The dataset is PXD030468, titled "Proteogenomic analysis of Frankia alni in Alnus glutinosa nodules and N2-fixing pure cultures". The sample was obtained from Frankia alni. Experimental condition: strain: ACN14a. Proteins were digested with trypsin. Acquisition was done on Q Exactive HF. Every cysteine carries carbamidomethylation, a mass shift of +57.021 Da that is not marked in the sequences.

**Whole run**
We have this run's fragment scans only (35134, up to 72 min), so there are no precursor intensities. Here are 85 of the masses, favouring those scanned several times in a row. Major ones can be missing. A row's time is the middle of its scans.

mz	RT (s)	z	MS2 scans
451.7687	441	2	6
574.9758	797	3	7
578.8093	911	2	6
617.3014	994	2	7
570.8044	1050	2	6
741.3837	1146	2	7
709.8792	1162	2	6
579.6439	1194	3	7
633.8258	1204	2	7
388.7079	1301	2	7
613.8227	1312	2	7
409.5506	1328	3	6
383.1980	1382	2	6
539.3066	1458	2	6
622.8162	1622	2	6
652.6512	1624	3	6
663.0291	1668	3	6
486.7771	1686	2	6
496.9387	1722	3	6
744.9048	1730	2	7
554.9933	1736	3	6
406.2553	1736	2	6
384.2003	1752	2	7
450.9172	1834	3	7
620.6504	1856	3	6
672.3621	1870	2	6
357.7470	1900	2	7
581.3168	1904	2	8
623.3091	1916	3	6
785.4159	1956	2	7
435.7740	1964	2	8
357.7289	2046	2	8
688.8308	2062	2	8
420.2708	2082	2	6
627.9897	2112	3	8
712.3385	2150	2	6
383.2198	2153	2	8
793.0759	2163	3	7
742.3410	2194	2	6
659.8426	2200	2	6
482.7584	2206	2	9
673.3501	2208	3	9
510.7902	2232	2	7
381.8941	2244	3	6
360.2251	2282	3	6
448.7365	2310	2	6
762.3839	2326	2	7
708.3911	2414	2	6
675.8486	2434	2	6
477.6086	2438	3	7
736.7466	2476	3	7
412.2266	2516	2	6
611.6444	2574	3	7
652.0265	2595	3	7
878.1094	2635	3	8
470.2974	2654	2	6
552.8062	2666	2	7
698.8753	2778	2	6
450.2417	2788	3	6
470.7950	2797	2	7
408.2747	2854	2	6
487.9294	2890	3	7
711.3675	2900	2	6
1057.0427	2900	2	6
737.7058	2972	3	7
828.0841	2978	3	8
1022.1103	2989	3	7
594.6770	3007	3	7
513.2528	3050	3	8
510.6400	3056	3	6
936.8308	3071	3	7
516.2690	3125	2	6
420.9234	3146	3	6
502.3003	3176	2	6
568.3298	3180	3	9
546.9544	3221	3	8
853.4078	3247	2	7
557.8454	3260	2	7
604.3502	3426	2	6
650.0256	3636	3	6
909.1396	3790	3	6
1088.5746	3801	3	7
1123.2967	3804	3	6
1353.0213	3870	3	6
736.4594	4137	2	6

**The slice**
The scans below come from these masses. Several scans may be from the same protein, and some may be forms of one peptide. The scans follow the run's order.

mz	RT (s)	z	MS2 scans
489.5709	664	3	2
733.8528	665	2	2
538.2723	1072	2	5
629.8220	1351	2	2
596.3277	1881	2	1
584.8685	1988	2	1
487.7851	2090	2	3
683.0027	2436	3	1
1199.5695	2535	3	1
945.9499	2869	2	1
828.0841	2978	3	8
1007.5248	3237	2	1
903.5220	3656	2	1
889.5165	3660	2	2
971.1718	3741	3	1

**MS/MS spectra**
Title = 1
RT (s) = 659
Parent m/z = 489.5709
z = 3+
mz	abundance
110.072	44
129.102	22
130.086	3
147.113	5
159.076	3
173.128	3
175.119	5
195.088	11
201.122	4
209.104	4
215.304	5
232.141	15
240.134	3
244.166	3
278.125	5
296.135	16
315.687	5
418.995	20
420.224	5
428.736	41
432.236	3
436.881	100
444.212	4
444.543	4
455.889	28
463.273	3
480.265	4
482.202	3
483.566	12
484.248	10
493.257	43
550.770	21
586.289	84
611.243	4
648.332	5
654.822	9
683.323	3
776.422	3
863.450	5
Ions assigned: 175.12 -> y1 +R, 232.14 -> y2 +G, 315.69 -> y5²⁺ +RLE, 428.74 -> y7²⁺ +PE, 493.26 -> y8²⁺ +E, 550.77 -> y9²⁺ +D, 586.29 -> y10²⁺ +A, 654.82 -> y11²⁺ +H, 436.88 -> y11³⁺, 683.32 -> y12²⁺ +G, 455.89 -> y12³⁺, 159.08 -> b2 +TG, 296.14 -> b3 +H, 482.20 -> b5 +AD, 611.24 -> b6 +E, 420.22 -> y7-NH3²⁺, 484.25 -> y8-H2O²⁺, 278.13 -> b3-H2O, 483.57 -> parent-H2O³⁺, 195.09 -> int. GH, 209.10 -> int. HA, 110.07 -> imm. H
Best match: TGHADEPERLEGR
Posterior probability: 99%
Next best: none found
From: NADH:ubiquinone reductase (non-electrogenic) (ndh, Q0RQ99)

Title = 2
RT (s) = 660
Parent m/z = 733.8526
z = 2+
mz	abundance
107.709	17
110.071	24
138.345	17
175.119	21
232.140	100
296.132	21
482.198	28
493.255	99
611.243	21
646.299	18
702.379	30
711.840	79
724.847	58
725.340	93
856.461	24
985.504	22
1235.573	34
The same neutral mass as scan 1, at another charge and at about the same time. The peaks in common include scan 1's b3, b5, b6, y1, y2 and y8²⁺.
Ions assigned: 175.12 -> y1 +R, 232.14 -> y2 +G, 856.46 -> y7, 985.50 -> y8 +E, 493.26 -> y8²⁺, 296.13 -> b3 +TGH, 482.20 -> b5 +AD, 611.24 -> b6 +E, 1235.57 -> b11, 646.30 -> y11-NH3²⁺, 724.85 -> parent-H2O²⁺, 725.34 -> parent-NH3²⁺, 110.07 -> imm. H
Best match: TGHADEPERLEGR
Posterior probability: 90%
Next best: none found
From: NADH:ubiquinone reductase (non-electrogenic) (ndh, Q0RQ99)

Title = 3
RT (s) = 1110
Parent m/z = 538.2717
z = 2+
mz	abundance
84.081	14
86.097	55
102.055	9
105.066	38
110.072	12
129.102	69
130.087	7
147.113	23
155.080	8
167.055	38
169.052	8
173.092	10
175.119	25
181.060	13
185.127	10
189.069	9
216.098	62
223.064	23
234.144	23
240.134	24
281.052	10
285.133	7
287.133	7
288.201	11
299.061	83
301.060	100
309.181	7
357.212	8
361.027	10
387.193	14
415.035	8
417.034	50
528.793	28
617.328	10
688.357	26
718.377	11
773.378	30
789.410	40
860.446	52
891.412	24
Ions assigned: 175.12 -> y1 +R, 288.20 -> y2 +L, 617.33 -> y5 +EAE, 688.36 -> y6 +A, 789.41 -> y7 +T, 860.45 -> y8 +A, 216.10 -> b2 +SQ, 287.13 -> b3 +A, 86.10 -> imm. L/I, 102.06 -> imm. E
Best match: SQATAEAELR
Posterior probability: 99%
Next best: none found
From: non-specific serine/threonine protein kinase (FRAAL6755, Q0RB10)

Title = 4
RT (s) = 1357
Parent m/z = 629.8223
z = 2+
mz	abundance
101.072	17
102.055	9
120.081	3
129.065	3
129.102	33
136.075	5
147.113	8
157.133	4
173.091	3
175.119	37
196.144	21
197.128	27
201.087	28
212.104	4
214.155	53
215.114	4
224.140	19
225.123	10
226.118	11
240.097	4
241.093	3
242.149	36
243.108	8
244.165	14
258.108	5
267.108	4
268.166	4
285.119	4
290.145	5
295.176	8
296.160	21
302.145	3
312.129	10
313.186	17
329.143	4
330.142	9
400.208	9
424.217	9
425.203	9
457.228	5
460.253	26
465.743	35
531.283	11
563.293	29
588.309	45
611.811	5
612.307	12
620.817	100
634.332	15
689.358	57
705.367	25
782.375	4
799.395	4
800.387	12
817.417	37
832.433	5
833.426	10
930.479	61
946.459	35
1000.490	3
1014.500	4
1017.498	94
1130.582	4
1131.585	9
Ions assigned: 175.12 -> y1 +R, 290.15 -> y2 +D, 460.25 -> y4 +GI, 531.28 -> y5 +A, 588.31 -> y6 +G, 689.36 -> y7 +T, 817.42 -> y8 +Q, 946.46 -> y9 +E, 1017.50 -> y10 +A, 1130.58 -> y11 +L, 242.15 -> b2 +QL, 313.19 -> b3 +A, 799.40 -> b8, 800.39 -> y8-NH3, 400.21 -> y8-H2O²⁺, 224.14 -> b2-H2O, 225.12 -> b2-NH3, 295.18 -> b3-H2O, 296.16 -> b3-NH3, 424.22 -> b4-H2O, 425.20 -> b4-NH3, 782.38 -> b8-NH3, 101.07 -> a1, 214.16 -> a2, 620.82 -> parent-H2O²⁺, 129.07 -> int. GA, 173.09 -> int. AE-CO, 201.09 -> int. AE, 240.10 -> int. EQ-H2O, 258.11 -> int. EQ, 329.14 -> int. AEQ, 102.06 -> imm. E
Best match: QLAEQTGAGIDR
Posterior probability: 99%
Next best: none found
From: NADH:ubiquinone reductase (non-electrogenic) (ndh, Q0RQ99)

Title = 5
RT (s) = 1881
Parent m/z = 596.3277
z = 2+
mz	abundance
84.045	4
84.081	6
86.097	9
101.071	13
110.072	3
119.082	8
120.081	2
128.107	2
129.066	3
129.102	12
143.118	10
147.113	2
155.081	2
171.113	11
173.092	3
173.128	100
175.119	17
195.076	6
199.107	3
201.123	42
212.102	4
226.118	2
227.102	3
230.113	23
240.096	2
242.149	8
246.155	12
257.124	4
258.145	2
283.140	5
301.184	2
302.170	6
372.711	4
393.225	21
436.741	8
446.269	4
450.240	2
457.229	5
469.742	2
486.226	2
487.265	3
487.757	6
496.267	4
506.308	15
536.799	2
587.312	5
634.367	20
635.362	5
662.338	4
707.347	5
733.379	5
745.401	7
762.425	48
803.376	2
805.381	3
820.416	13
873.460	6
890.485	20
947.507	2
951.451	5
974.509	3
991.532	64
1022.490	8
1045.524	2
Ions assigned: 175.12 -> y1 +R, 246.16 -> y2 +A, 393.23 -> y3 +F, 506.31 -> y4 +I, 634.37 -> y5 +Q, 762.43 -> y6 +Q, 890.49 -> y7 +Q, 991.53 -> y8 +T, 496.27 -> y8²⁺, 201.12 -> b2 +TV, 302.17 -> b3 +T, 745.40 -> y6-NH3, 873.46 -> y7-NH3, 974.51 -> y8-NH3, 487.27 -> y8-H2O²⁺, 487.76 -> y8-NH3²⁺, 536.80 -> y9-H2O²⁺, 173.13 -> a2, 212.10 -> int. TQ-H2O, 230.11 -> int. TQ, 242.15 -> int. QI, 257.12 -> int. QQ, 84.05 -> imm. Q-NH3, 86.10 -> imm. L/I, 101.07 -> imm. Q, 120.08 -> imm. F
Best match: TVTQQQIFAR
Posterior probability: 99%
Next best: none found
From: NADH:ubiquinone reductase (non-electrogenic) (ndh, Q0RQ99)

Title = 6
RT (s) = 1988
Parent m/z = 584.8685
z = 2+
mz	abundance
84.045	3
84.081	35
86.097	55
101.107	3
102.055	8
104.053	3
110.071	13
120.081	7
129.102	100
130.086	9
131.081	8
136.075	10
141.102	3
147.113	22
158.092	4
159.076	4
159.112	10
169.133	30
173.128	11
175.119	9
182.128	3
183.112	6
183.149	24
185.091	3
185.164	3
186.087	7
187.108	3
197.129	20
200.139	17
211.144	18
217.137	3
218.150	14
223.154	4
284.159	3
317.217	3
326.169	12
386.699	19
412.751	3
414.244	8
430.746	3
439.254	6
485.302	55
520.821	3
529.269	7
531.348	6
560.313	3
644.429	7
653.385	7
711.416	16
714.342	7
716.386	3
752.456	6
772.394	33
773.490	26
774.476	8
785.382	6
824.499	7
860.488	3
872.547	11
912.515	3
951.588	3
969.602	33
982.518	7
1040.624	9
Ions assigned: 147.11 -> y1 +K, 218.15 -> y2 +A, 317.22 -> y3 +V, 531.35 -> y5 +TL, 644.43 -> y6 +I, 773.49 -> y7 +E, 872.55 -> y8 +V, 969.60 -> y9 +P, 485.30 -> y9²⁺, 1040.62 -> y10 +A, 520.82 -> y10²⁺, 200.14 -> b2 +KA, 951.59 -> b9, 129.10 -> y1-H2O, 130.09 -> y1-NH3, 182.13 -> b2-H2O, 183.11 -> b2-NH3, 101.11 -> a1, 326.17 -> int. PVE, 439.25 -> int. PVEI, 653.39 -> int. PVEITL, 84.05 -> imm. E-H2O, 84.08 -> imm. K-NH3, 86.10 -> imm. L/I, 102.06 -> imm. E
Best match: KAPVEITLVAK
Posterior probability: 99%
Next best: none found
From: NADH:ubiquinone reductase (non-electrogenic) (ndh, Q0RQ99)

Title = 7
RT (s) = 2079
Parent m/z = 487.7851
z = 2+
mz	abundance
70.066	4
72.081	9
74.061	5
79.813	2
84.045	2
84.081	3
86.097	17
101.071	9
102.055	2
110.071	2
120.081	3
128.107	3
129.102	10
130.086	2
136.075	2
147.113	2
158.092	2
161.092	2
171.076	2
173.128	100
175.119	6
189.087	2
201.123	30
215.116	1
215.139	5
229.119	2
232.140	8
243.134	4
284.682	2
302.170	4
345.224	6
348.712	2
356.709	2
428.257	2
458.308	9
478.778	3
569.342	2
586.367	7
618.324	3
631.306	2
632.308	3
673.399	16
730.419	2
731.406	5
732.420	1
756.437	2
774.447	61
Ions assigned: 175.12 -> y1 +R, 232.14 -> y2 +G, 345.22 -> y3 +L, 458.31 -> y4 +L, 586.37 -> y5 +Q, 673.40 -> y6 +S, 774.45 -> y7 +T, 201.12 -> b2 +TV, 302.17 -> b3 +T, 158.09 -> y1-NH3, 215.12 -> y2-NH3, 569.34 -> y5-NH3, 756.44 -> y7-H2O, 428.26 -> y8-H2O²⁺, 74.06 -> a1, 173.13 -> a2, 478.78 -> parent-H2O²⁺, 161.09 -> int. TS-CO, 171.08 -> int. TS-H2O, 189.09 -> int. TS, 72.08 -> imm. V, 84.05 -> imm. Q-NH3, 86.10 -> imm. L/I, 101.07 -> imm. Q
Best match: TVTSQLLGR
Posterior probability: 99%
Next best: none found
From: NADH:ubiquinone reductase (non-electrogenic) (ndh, Q0RQ99)

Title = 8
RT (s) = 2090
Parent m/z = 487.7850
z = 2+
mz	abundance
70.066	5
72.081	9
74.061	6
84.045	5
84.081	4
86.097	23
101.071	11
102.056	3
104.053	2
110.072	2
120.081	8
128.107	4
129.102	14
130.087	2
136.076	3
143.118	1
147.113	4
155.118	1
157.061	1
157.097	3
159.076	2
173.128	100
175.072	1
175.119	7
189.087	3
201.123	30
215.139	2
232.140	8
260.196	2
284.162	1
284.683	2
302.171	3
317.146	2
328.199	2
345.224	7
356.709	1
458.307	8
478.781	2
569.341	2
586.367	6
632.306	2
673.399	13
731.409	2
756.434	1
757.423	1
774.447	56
The same precursor as scan 7 and at about the same time. Shared peaks include that scan's b3, y1, y2, y3, y4, y5, y6 and y7.
Ions assigned: 175.12 -> y1 +R, 232.14 -> y2 +G, 345.22 -> y3 +L, 458.31 -> y4 +L, 586.37 -> y5 +Q, 673.40 -> y6 +S, 774.45 -> y7 +T, 201.12 -> b2 +TV, 302.17 -> b3 +T, 328.20 -> y3-NH3, 569.34 -> y5-NH3, 756.43 -> y7-H2O, 757.42 -> y7-NH3, 284.16 -> b3-H2O, 74.06 -> a1, 173.13 -> a2, 478.78 -> parent-H2O²⁺, 189.09 -> int. TS, 317.15 -> int. TSQ, 72.08 -> imm. V, 84.05 -> imm. Q-NH3, 86.10 -> imm. L/I, 101.07 -> imm. Q
Best match: TVTSQLLGR
Posterior probability: 99%
Next best: none found
From: NADH:ubiquinone reductase (non-electrogenic) (ndh, Q0RQ99)

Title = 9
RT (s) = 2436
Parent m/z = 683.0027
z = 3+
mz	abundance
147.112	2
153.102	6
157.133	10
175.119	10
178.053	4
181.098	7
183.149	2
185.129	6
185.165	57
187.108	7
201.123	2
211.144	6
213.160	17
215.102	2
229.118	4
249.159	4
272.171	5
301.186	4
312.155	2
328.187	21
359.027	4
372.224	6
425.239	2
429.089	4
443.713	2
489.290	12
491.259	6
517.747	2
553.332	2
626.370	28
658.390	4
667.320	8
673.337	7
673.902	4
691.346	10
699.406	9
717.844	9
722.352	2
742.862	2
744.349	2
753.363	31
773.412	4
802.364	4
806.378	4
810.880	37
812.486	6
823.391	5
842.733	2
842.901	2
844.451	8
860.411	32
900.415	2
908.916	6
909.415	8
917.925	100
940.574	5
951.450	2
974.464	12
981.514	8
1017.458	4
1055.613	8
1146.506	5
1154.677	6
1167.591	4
Ions assigned: 175.12 -> y1 +R, 489.29 -> y4 +GTR, 691.35 -> y6 +SD, 806.38 -> y7 +D, 517.75 -> y9²⁺ +VE, 667.32 -> y12²⁺ +GIE, 717.84 -> y13²⁺ +T, 753.36 -> y14²⁺ +A, 810.88 -> y15²⁺ +D, 860.41 -> y16²⁺ +V, 917.93 -> y17²⁺ +D, 974.46 -> y18²⁺ +I, 213.16 -> b2 +VI, 328.19 -> b3 +D, 673.34 -> y6-H2O, 1017.46 -> y9-NH3, 1146.51 -> y10-NH3, 802.36 -> y15-NH3²⁺, 908.92 -> y17-H2O²⁺, 909.42 -> y17-NH3²⁺, 185.17 -> a2, 187.11 -> int. DV-CO, 201.12 -> int. ID-CO, 215.10 -> int. DV, 229.12 -> int. ID
Best match: VIDVDATGIEVEDSDGTRR
Posterior probability: 99%
Next best: none found
From: NADH:ubiquinone reductase (non-electrogenic) (ndh, Q0RQ99)
Likely also present: IPVDKIGEVIGPK, 2+, precursor 682.91. Ions: 147.11 -> y1, 211.14 -> b2, 301.19 -> y3, 425.24 -> b4, 553.33 -> b5, 699.41 -> y7, 812.49 -> y8, 1055.61 -> y10, 1154.68 -> y11

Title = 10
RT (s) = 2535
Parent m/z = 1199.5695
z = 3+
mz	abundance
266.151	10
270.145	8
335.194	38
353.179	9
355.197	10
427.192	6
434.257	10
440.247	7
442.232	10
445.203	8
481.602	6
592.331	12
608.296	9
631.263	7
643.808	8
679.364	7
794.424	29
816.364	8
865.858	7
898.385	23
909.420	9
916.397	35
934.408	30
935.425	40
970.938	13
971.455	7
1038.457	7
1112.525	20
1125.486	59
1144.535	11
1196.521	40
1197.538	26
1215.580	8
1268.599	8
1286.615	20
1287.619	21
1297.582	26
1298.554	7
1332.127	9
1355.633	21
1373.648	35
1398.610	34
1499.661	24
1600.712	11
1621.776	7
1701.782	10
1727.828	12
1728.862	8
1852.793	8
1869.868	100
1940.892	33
Ions assigned: no ion series assigned
Best match: no peptide assigned

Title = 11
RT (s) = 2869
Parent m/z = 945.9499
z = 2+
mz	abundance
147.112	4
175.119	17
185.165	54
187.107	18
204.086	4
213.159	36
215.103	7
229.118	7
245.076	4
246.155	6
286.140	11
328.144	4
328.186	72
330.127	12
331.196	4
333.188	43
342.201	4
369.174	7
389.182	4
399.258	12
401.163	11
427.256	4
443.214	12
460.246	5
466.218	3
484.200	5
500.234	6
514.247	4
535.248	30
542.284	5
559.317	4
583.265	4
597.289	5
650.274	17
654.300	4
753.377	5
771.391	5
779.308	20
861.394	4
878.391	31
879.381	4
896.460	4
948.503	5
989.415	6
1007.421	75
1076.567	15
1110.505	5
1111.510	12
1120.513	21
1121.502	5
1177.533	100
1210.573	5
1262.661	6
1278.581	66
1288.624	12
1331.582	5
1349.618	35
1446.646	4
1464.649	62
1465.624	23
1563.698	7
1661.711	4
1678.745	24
Against scan 9, this peptide measures about 156.10 Da lighter. Recurring here: that scan's b2, b3 and y1. Moved by the same mass: that scan's y4 to 333.19 (y3 here), y6 to 535.25 (y5 here), y7 to 650.27 (y6 here).
Ions assigned: 175.12 -> y1 +R, 333.19 -> y3 +GT, 535.25 -> y5 +SD, 650.27 -> y6 +D, 779.31 -> y7 +E, 878.39 -> y8 +V, 1007.42 -> y9 +E, 1120.51 -> y10 +I, 1177.53 -> y11 +G, 1278.58 -> y12 +T, 1349.62 -> y13 +A, 1464.65 -> y14 +D, 1563.70 -> y15 +V, 1678.75 -> y16 +D, 213.16 -> b2 +VI, 328.19 -> b3 +D, 427.26 -> b4 +V, 542.28 -> b5 +D, 771.39 -> b8 +ATG, 989.42 -> y9-H2O, 1446.65 -> y14-H2O, 1661.71 -> y16-NH3, 753.38 -> b8-H2O, 185.17 -> a2, 399.26 -> a4, 187.11 -> int. DV-CO, 215.10 -> int. DV, 229.12 -> int. ID, 245.08 -> int. ED, 286.14 -> int. VDA, 330.13 -> int. DVD, 342.20 -> int. IEV, 401.16 -> int. DVDA, 443.21 -> int. IDVD
Best match: VIDVDATGIEVEDSDGTR
Posterior probability: 99%
Next best: none found
From: NADH:ubiquinone reductase (non-electrogenic) (ndh, Q0RQ99)

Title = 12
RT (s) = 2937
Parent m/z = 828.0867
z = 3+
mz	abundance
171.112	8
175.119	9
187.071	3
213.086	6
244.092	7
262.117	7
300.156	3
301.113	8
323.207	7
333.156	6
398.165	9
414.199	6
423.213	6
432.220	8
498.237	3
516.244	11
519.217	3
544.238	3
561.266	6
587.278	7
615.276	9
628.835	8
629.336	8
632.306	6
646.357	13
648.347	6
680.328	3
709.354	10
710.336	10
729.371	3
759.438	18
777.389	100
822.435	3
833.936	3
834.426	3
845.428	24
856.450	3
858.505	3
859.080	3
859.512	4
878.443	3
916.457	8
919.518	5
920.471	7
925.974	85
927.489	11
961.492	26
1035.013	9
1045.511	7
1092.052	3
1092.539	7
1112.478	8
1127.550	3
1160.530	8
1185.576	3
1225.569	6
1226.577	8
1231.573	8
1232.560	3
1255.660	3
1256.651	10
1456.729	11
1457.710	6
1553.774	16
Ions assigned: 175.12 -> y1 +R, 845.43 -> y8, 423.21 -> y8²⁺, 916.46 -> y9 +A, 1045.51 -> y10 +E, 1160.53 -> y11 +D, 1231.57 -> y12 +A, 680.33 -> y13²⁺ +K, 1456.73 -> y14 +P, 1553.77 -> y15 +P, 777.39 -> y15²⁺, 833.94 -> y16²⁺ +L, 925.97 -> y18²⁺ +PS, 961.49 -> y19²⁺ +A, 1035.01 -> y20²⁺ +F, 1092.05 -> y21²⁺ +N, 171.11 -> b2 +LG, 300.16 -> b3 +E, 414.20 -> b4 +N, 561.27 -> b5 +F, 632.31 -> b6 +A, 729.37 -> b7 +P, 544.24 -> b5-NH3, 615.28 -> b6-NH3, 187.07 -> int. GE, 244.09 -> int. EN, 262.12 -> int. NF, 301.11 -> int. GEN, 323.21 -> int. PPK, 333.16 -> int. NFA
Best match: LGENFAPSLPPKADEAPSWTGAAR
Posterior probability: 99%
Next best: none found
From: NADH:ubiquinone reductase (non-electrogenic) (ndh, Q0RQ99)
Likely also present: SSSSVEKNYELPDGQVITIGAER, 3+, precursor 827.08. Ions: 432.22 -> y4, 646.36 -> y6, 759.44 -> y7, 858.51 -> y8, 1255.66 -> y12

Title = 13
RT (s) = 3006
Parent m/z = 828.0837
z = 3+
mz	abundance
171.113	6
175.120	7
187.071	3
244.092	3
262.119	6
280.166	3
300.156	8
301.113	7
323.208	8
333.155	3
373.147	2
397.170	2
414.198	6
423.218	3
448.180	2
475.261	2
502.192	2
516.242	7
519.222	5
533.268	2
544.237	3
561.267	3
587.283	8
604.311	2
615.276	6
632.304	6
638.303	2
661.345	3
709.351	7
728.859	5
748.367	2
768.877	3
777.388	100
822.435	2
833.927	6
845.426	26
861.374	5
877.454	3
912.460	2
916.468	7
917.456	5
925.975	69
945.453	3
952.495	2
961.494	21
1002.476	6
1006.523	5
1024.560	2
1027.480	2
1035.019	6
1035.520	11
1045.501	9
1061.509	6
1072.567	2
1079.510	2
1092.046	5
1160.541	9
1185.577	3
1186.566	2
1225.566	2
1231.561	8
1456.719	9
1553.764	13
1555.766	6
The same precursor as scan 12. The peaks in common include scan 12's y14, y15, y15²⁺, y16²⁺, y18²⁺, y19²⁺, y20²⁺ and y21²⁺.
Ions assigned: 175.12 -> y1 +R, 475.26 -> y5, 661.35 -> y6 +W, 748.37 -> y7 +S, 845.43 -> y8 +P, 423.22 -> y8²⁺, 916.47 -> y9 +A, 1045.50 -> y10 +E, 1160.54 -> y11 +D, 1231.56 -> y12 +A, 1456.72 -> y14 +PK, 728.86 -> y14²⁺, 1553.76 -> y15 +P, 777.39 -> y15²⁺, 833.93 -> y16²⁺ +L, 877.45 -> y17²⁺ +S, 925.98 -> y18²⁺ +P, 961.49 -> y19²⁺ +A, 1035.02 -> y20²⁺ +F, 1092.05 -> y21²⁺ +N, 171.11 -> b2 +LG, 300.16 -> b3 +E, 414.20 -> b4 +N, 561.27 -> b5 +F, 632.30 -> b6 +A, 1027.48 -> y10-H2O, 768.88 -> y15-NH3²⁺, 917.46 -> y18-NH3²⁺, 952.50 -> y19-H2O²⁺, 397.17 -> b4-NH3, 544.24 -> b5-NH3, 615.28 -> b6-NH3, 912.46 -> b9-NH3, 533.27 -> a5, 604.31 -> a6, 187.07 -> int. GE, 244.09 -> int. EN, 262.12 -> int. NF, 301.11 -> int. GEN, 323.21 -> int. PPK, 333.16 -> int. NFA, 448.18 -> int. GENF, 1035.52 -> y20²⁺ iso1
Best match: LGENFAPSLPPKADEAPSWTGAAR
Posterior probability: 99%
Next best: none found
From: NADH:ubiquinone reductase (non-electrogenic) (ndh, Q0RQ99)

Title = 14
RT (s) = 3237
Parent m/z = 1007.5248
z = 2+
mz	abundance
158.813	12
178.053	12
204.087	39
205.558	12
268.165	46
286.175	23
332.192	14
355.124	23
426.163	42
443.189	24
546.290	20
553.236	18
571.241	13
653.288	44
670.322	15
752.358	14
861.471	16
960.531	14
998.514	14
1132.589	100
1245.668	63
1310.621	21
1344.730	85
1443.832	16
Ions assigned: 332.19 -> y3 +NAK, 546.29 -> y5 +DV, 861.47 -> y8 +TTI, 960.53 -> y9 +V, 1132.59 -> y11 +GD, 1245.67 -> y12 +L, 1344.73 -> y13 +V, 1443.83 -> y14 +V, 443.19 -> b4, 571.24 -> b5 +Q, 670.32 -> b6 +V, 355.12 -> b3-NH3, 426.16 -> b4-NH3, 553.24 -> b5-H2O, 653.29 -> b6-NH3, 752.36 -> b7-NH3, 998.51 -> parent-H2O²⁺
Best match: QENAQVVLGDVTTIDVNAK
Posterior probability: 99%
Next best: none found
From: NADH:ubiquinone reductase (non-electrogenic) (ndh, Q0RQ99)

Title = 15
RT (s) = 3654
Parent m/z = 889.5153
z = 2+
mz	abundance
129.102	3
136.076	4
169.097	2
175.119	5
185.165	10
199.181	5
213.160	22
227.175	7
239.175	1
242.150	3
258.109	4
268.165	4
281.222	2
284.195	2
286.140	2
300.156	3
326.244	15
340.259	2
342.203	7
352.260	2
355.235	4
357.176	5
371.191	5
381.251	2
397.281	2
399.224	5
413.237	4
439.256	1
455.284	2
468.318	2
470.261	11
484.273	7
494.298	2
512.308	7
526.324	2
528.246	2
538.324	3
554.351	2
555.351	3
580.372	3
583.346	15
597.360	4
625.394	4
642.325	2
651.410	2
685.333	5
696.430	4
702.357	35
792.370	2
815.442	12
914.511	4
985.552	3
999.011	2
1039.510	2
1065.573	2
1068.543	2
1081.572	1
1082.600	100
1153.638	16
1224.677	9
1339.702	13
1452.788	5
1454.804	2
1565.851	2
Ions assigned: 175.12 -> y1 +R, 702.36 -> y6, 815.44 -> y7 +L, 914.51 -> y8 +V, 985.55 -> y9 +A, 1082.60 -> y10 +P, 1153.64 -> y11 +A, 1224.68 -> y12 +A, 1339.70 -> y13 +D, 1452.79 -> y14 +L, 213.16 -> b2 +VI, 326.24 -> b3 +L, 554.35 -> b5 +LD, 625.39 -> b6 +A, 696.43 -> b7 +A, 685.33 -> y6-NH3, 484.27 -> y9-H2O²⁺, 1065.57 -> y10-NH3, 185.17 -> a2, 169.10 -> int. AP, 199.18 -> int. IL-CO, 227.18 -> int. IL, 258.11 -> int. DAA, 268.17 -> int. PAV, 284.20 -> int. AVL, 300.16 -> int. LDA, 340.26 -> int. ILL, 342.20 -> int. LLD, 371.19 -> int. LDAA, 381.25 -> int. PAVL, 413.24 -> int. LLDA, 455.28 -> int. ILLD, 528.25 -> int. PPFGE
Best match: VILLDAAPAVLPPFGER
Posterior probability: 99%
Next best: none found
From: NADH:ubiquinone reductase (non-electrogenic) (ndh, Q0RQ99)

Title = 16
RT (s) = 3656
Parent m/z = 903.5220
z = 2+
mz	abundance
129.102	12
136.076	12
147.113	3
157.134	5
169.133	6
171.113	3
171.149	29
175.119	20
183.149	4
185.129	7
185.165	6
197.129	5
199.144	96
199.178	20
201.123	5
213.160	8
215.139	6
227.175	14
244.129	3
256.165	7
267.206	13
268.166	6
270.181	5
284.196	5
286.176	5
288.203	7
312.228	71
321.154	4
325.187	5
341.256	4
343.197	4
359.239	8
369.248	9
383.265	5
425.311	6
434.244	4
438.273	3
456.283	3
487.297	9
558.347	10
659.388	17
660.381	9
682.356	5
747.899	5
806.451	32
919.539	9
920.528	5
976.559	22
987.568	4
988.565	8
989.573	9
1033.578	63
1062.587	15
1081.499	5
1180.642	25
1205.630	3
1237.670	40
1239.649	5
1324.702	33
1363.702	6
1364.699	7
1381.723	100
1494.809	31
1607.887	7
Ions assigned: 175.12 -> y1 +R, 288.20 -> y2 +L, 359.24 -> y3 +A, 487.30 -> y4 +Q, 659.39 -> y6 +TA, 806.45 -> y7 +F, 919.54 -> y8 +L, 976.56 -> y9 +G, 1033.58 -> y10 +G, 1180.64 -> y11 +F, 1237.67 -> y12 +G, 1324.70 -> y13 +S, 1381.72 -> y14 +G, 1494.81 -> y15 +I, 747.90 -> y15²⁺, 1607.89 -> y16 +I, 199.14 -> b2 +VV, 312.23 -> b3 +I, 425.31 -> b4 +I, 1363.70 -> y14-H2O, 1364.70 -> y14-NH3, 682.36 -> y14-H2O²⁺, 171.15 -> a2, 157.13 -> int. AL-CO, 171.11 -> int. IG, 185.13 -> int. AL, 185.17 -> int. VI-CO, 199.18 -> int. II-CO, 213.16 -> int. VI, 227.18 -> int. II, 284.20 -> int. IIG, 383.27 -> int. VIIG
Best match: VVIIGSGFGGLFTAQALR
Posterior probability: 90%
Next best: none found
From: NADH:ubiquinone reductase (non-electrogenic) (ndh, Q0RQ99)

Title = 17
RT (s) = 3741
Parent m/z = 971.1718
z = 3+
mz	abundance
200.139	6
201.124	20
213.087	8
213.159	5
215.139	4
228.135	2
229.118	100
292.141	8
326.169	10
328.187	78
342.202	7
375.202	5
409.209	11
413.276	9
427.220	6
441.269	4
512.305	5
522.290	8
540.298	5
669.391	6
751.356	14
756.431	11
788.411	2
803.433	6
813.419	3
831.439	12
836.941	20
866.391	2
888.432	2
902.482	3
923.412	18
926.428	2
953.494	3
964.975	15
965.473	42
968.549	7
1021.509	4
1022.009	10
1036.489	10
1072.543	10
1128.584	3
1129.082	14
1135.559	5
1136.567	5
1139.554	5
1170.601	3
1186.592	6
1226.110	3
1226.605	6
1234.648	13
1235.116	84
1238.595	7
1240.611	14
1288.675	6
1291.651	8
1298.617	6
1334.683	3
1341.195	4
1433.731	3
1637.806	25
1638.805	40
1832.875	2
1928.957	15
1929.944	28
Ions assigned: 751.36 -> y6, 866.39 -> y7 +D, 923.41 -> y8 +G, 1036.49 -> y9 +I, 1135.56 -> y10 +V, 1298.62 -> y11 +Y, 1637.81 -> y14 +PEI, 1928.96 -> y17 +PGH, 964.98 -> y17²⁺, 1021.51 -> y18²⁺ +L, 1128.58 -> y20²⁺ +LT, 229.12 -> b2 +VE, 328.19 -> b3 +V, 441.27 -> b4 +L, 1226.11 -> y22-NH3²⁺, 201.12 -> a2, 413.28 -> a4, 292.14 -> int. PGH, 326.17 -> int. LPD, 342.20 -> int. EVL, 427.22 -> int. PDLT, 965.47 -> y17²⁺ iso1, 1022.01 -> y18²⁺ iso1, 1129.08 -> y20²⁺ iso1, 1136.57 -> y10 iso1, 1226.61 -> y22-NH3²⁺ iso1, 1638.81 -> y14 iso1, 1929.94 -> y17 iso1
Best match: VEVLPDLTLPGHPEIYVIGDMMSLNR as its M+3 isotope
Posterior probability: 99%
Next best: none found
From: NADH:ubiquinone reductase (non-electrogenic) (ndh, Q0RQ99)

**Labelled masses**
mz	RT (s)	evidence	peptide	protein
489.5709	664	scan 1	TGHADEPERLEGR	ndh
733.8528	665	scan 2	TGHADEPERLEGR	ndh
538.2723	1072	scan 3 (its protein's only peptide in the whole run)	SQATAEAELR	non-specific serine/threonine protein kinase (Q0RB10) (rests on one peptide)
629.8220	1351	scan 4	QLAEQTGAGIDR	ndh
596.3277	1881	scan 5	TVTQQQIFAR	ndh
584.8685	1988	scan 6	KAPVEITLVAK	ndh
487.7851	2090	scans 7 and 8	TVTSQLLGR	ndh
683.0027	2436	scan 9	VIDVDATGIEVEDSDGTRR	ndh
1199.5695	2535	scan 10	not assigned	-
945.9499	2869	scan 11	VIDVDATGIEVEDSDGTR	ndh
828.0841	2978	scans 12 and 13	LGENFAPSLPPKADEAPSWTGAAR	ndh
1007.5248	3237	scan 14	QENAQVVLGDVTTIDVNAK	ndh
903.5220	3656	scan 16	VVIIGSGFGGLFTAQALR	ndh
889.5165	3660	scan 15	VILLDAAPAVLPPFGER	ndh
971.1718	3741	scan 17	VEVLPDLTLPGHPEIYVIGDMMSLNR as its M+3 isotope	ndh

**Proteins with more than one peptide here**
- Scans 1, 2, 4, 5, 6, 7, 8, 9, 11, 12, 13, 14, 15, 16 and 17: 12 peptides of NADH:ubiquinone reductase (non-electrogenic) (ndh, Q0RQ99). These scans cover residues 8-20, 27-55, 89-116, 221-237, 259-277, 298-309, 313-338, 438-447 and 453-476 of its 492 residues.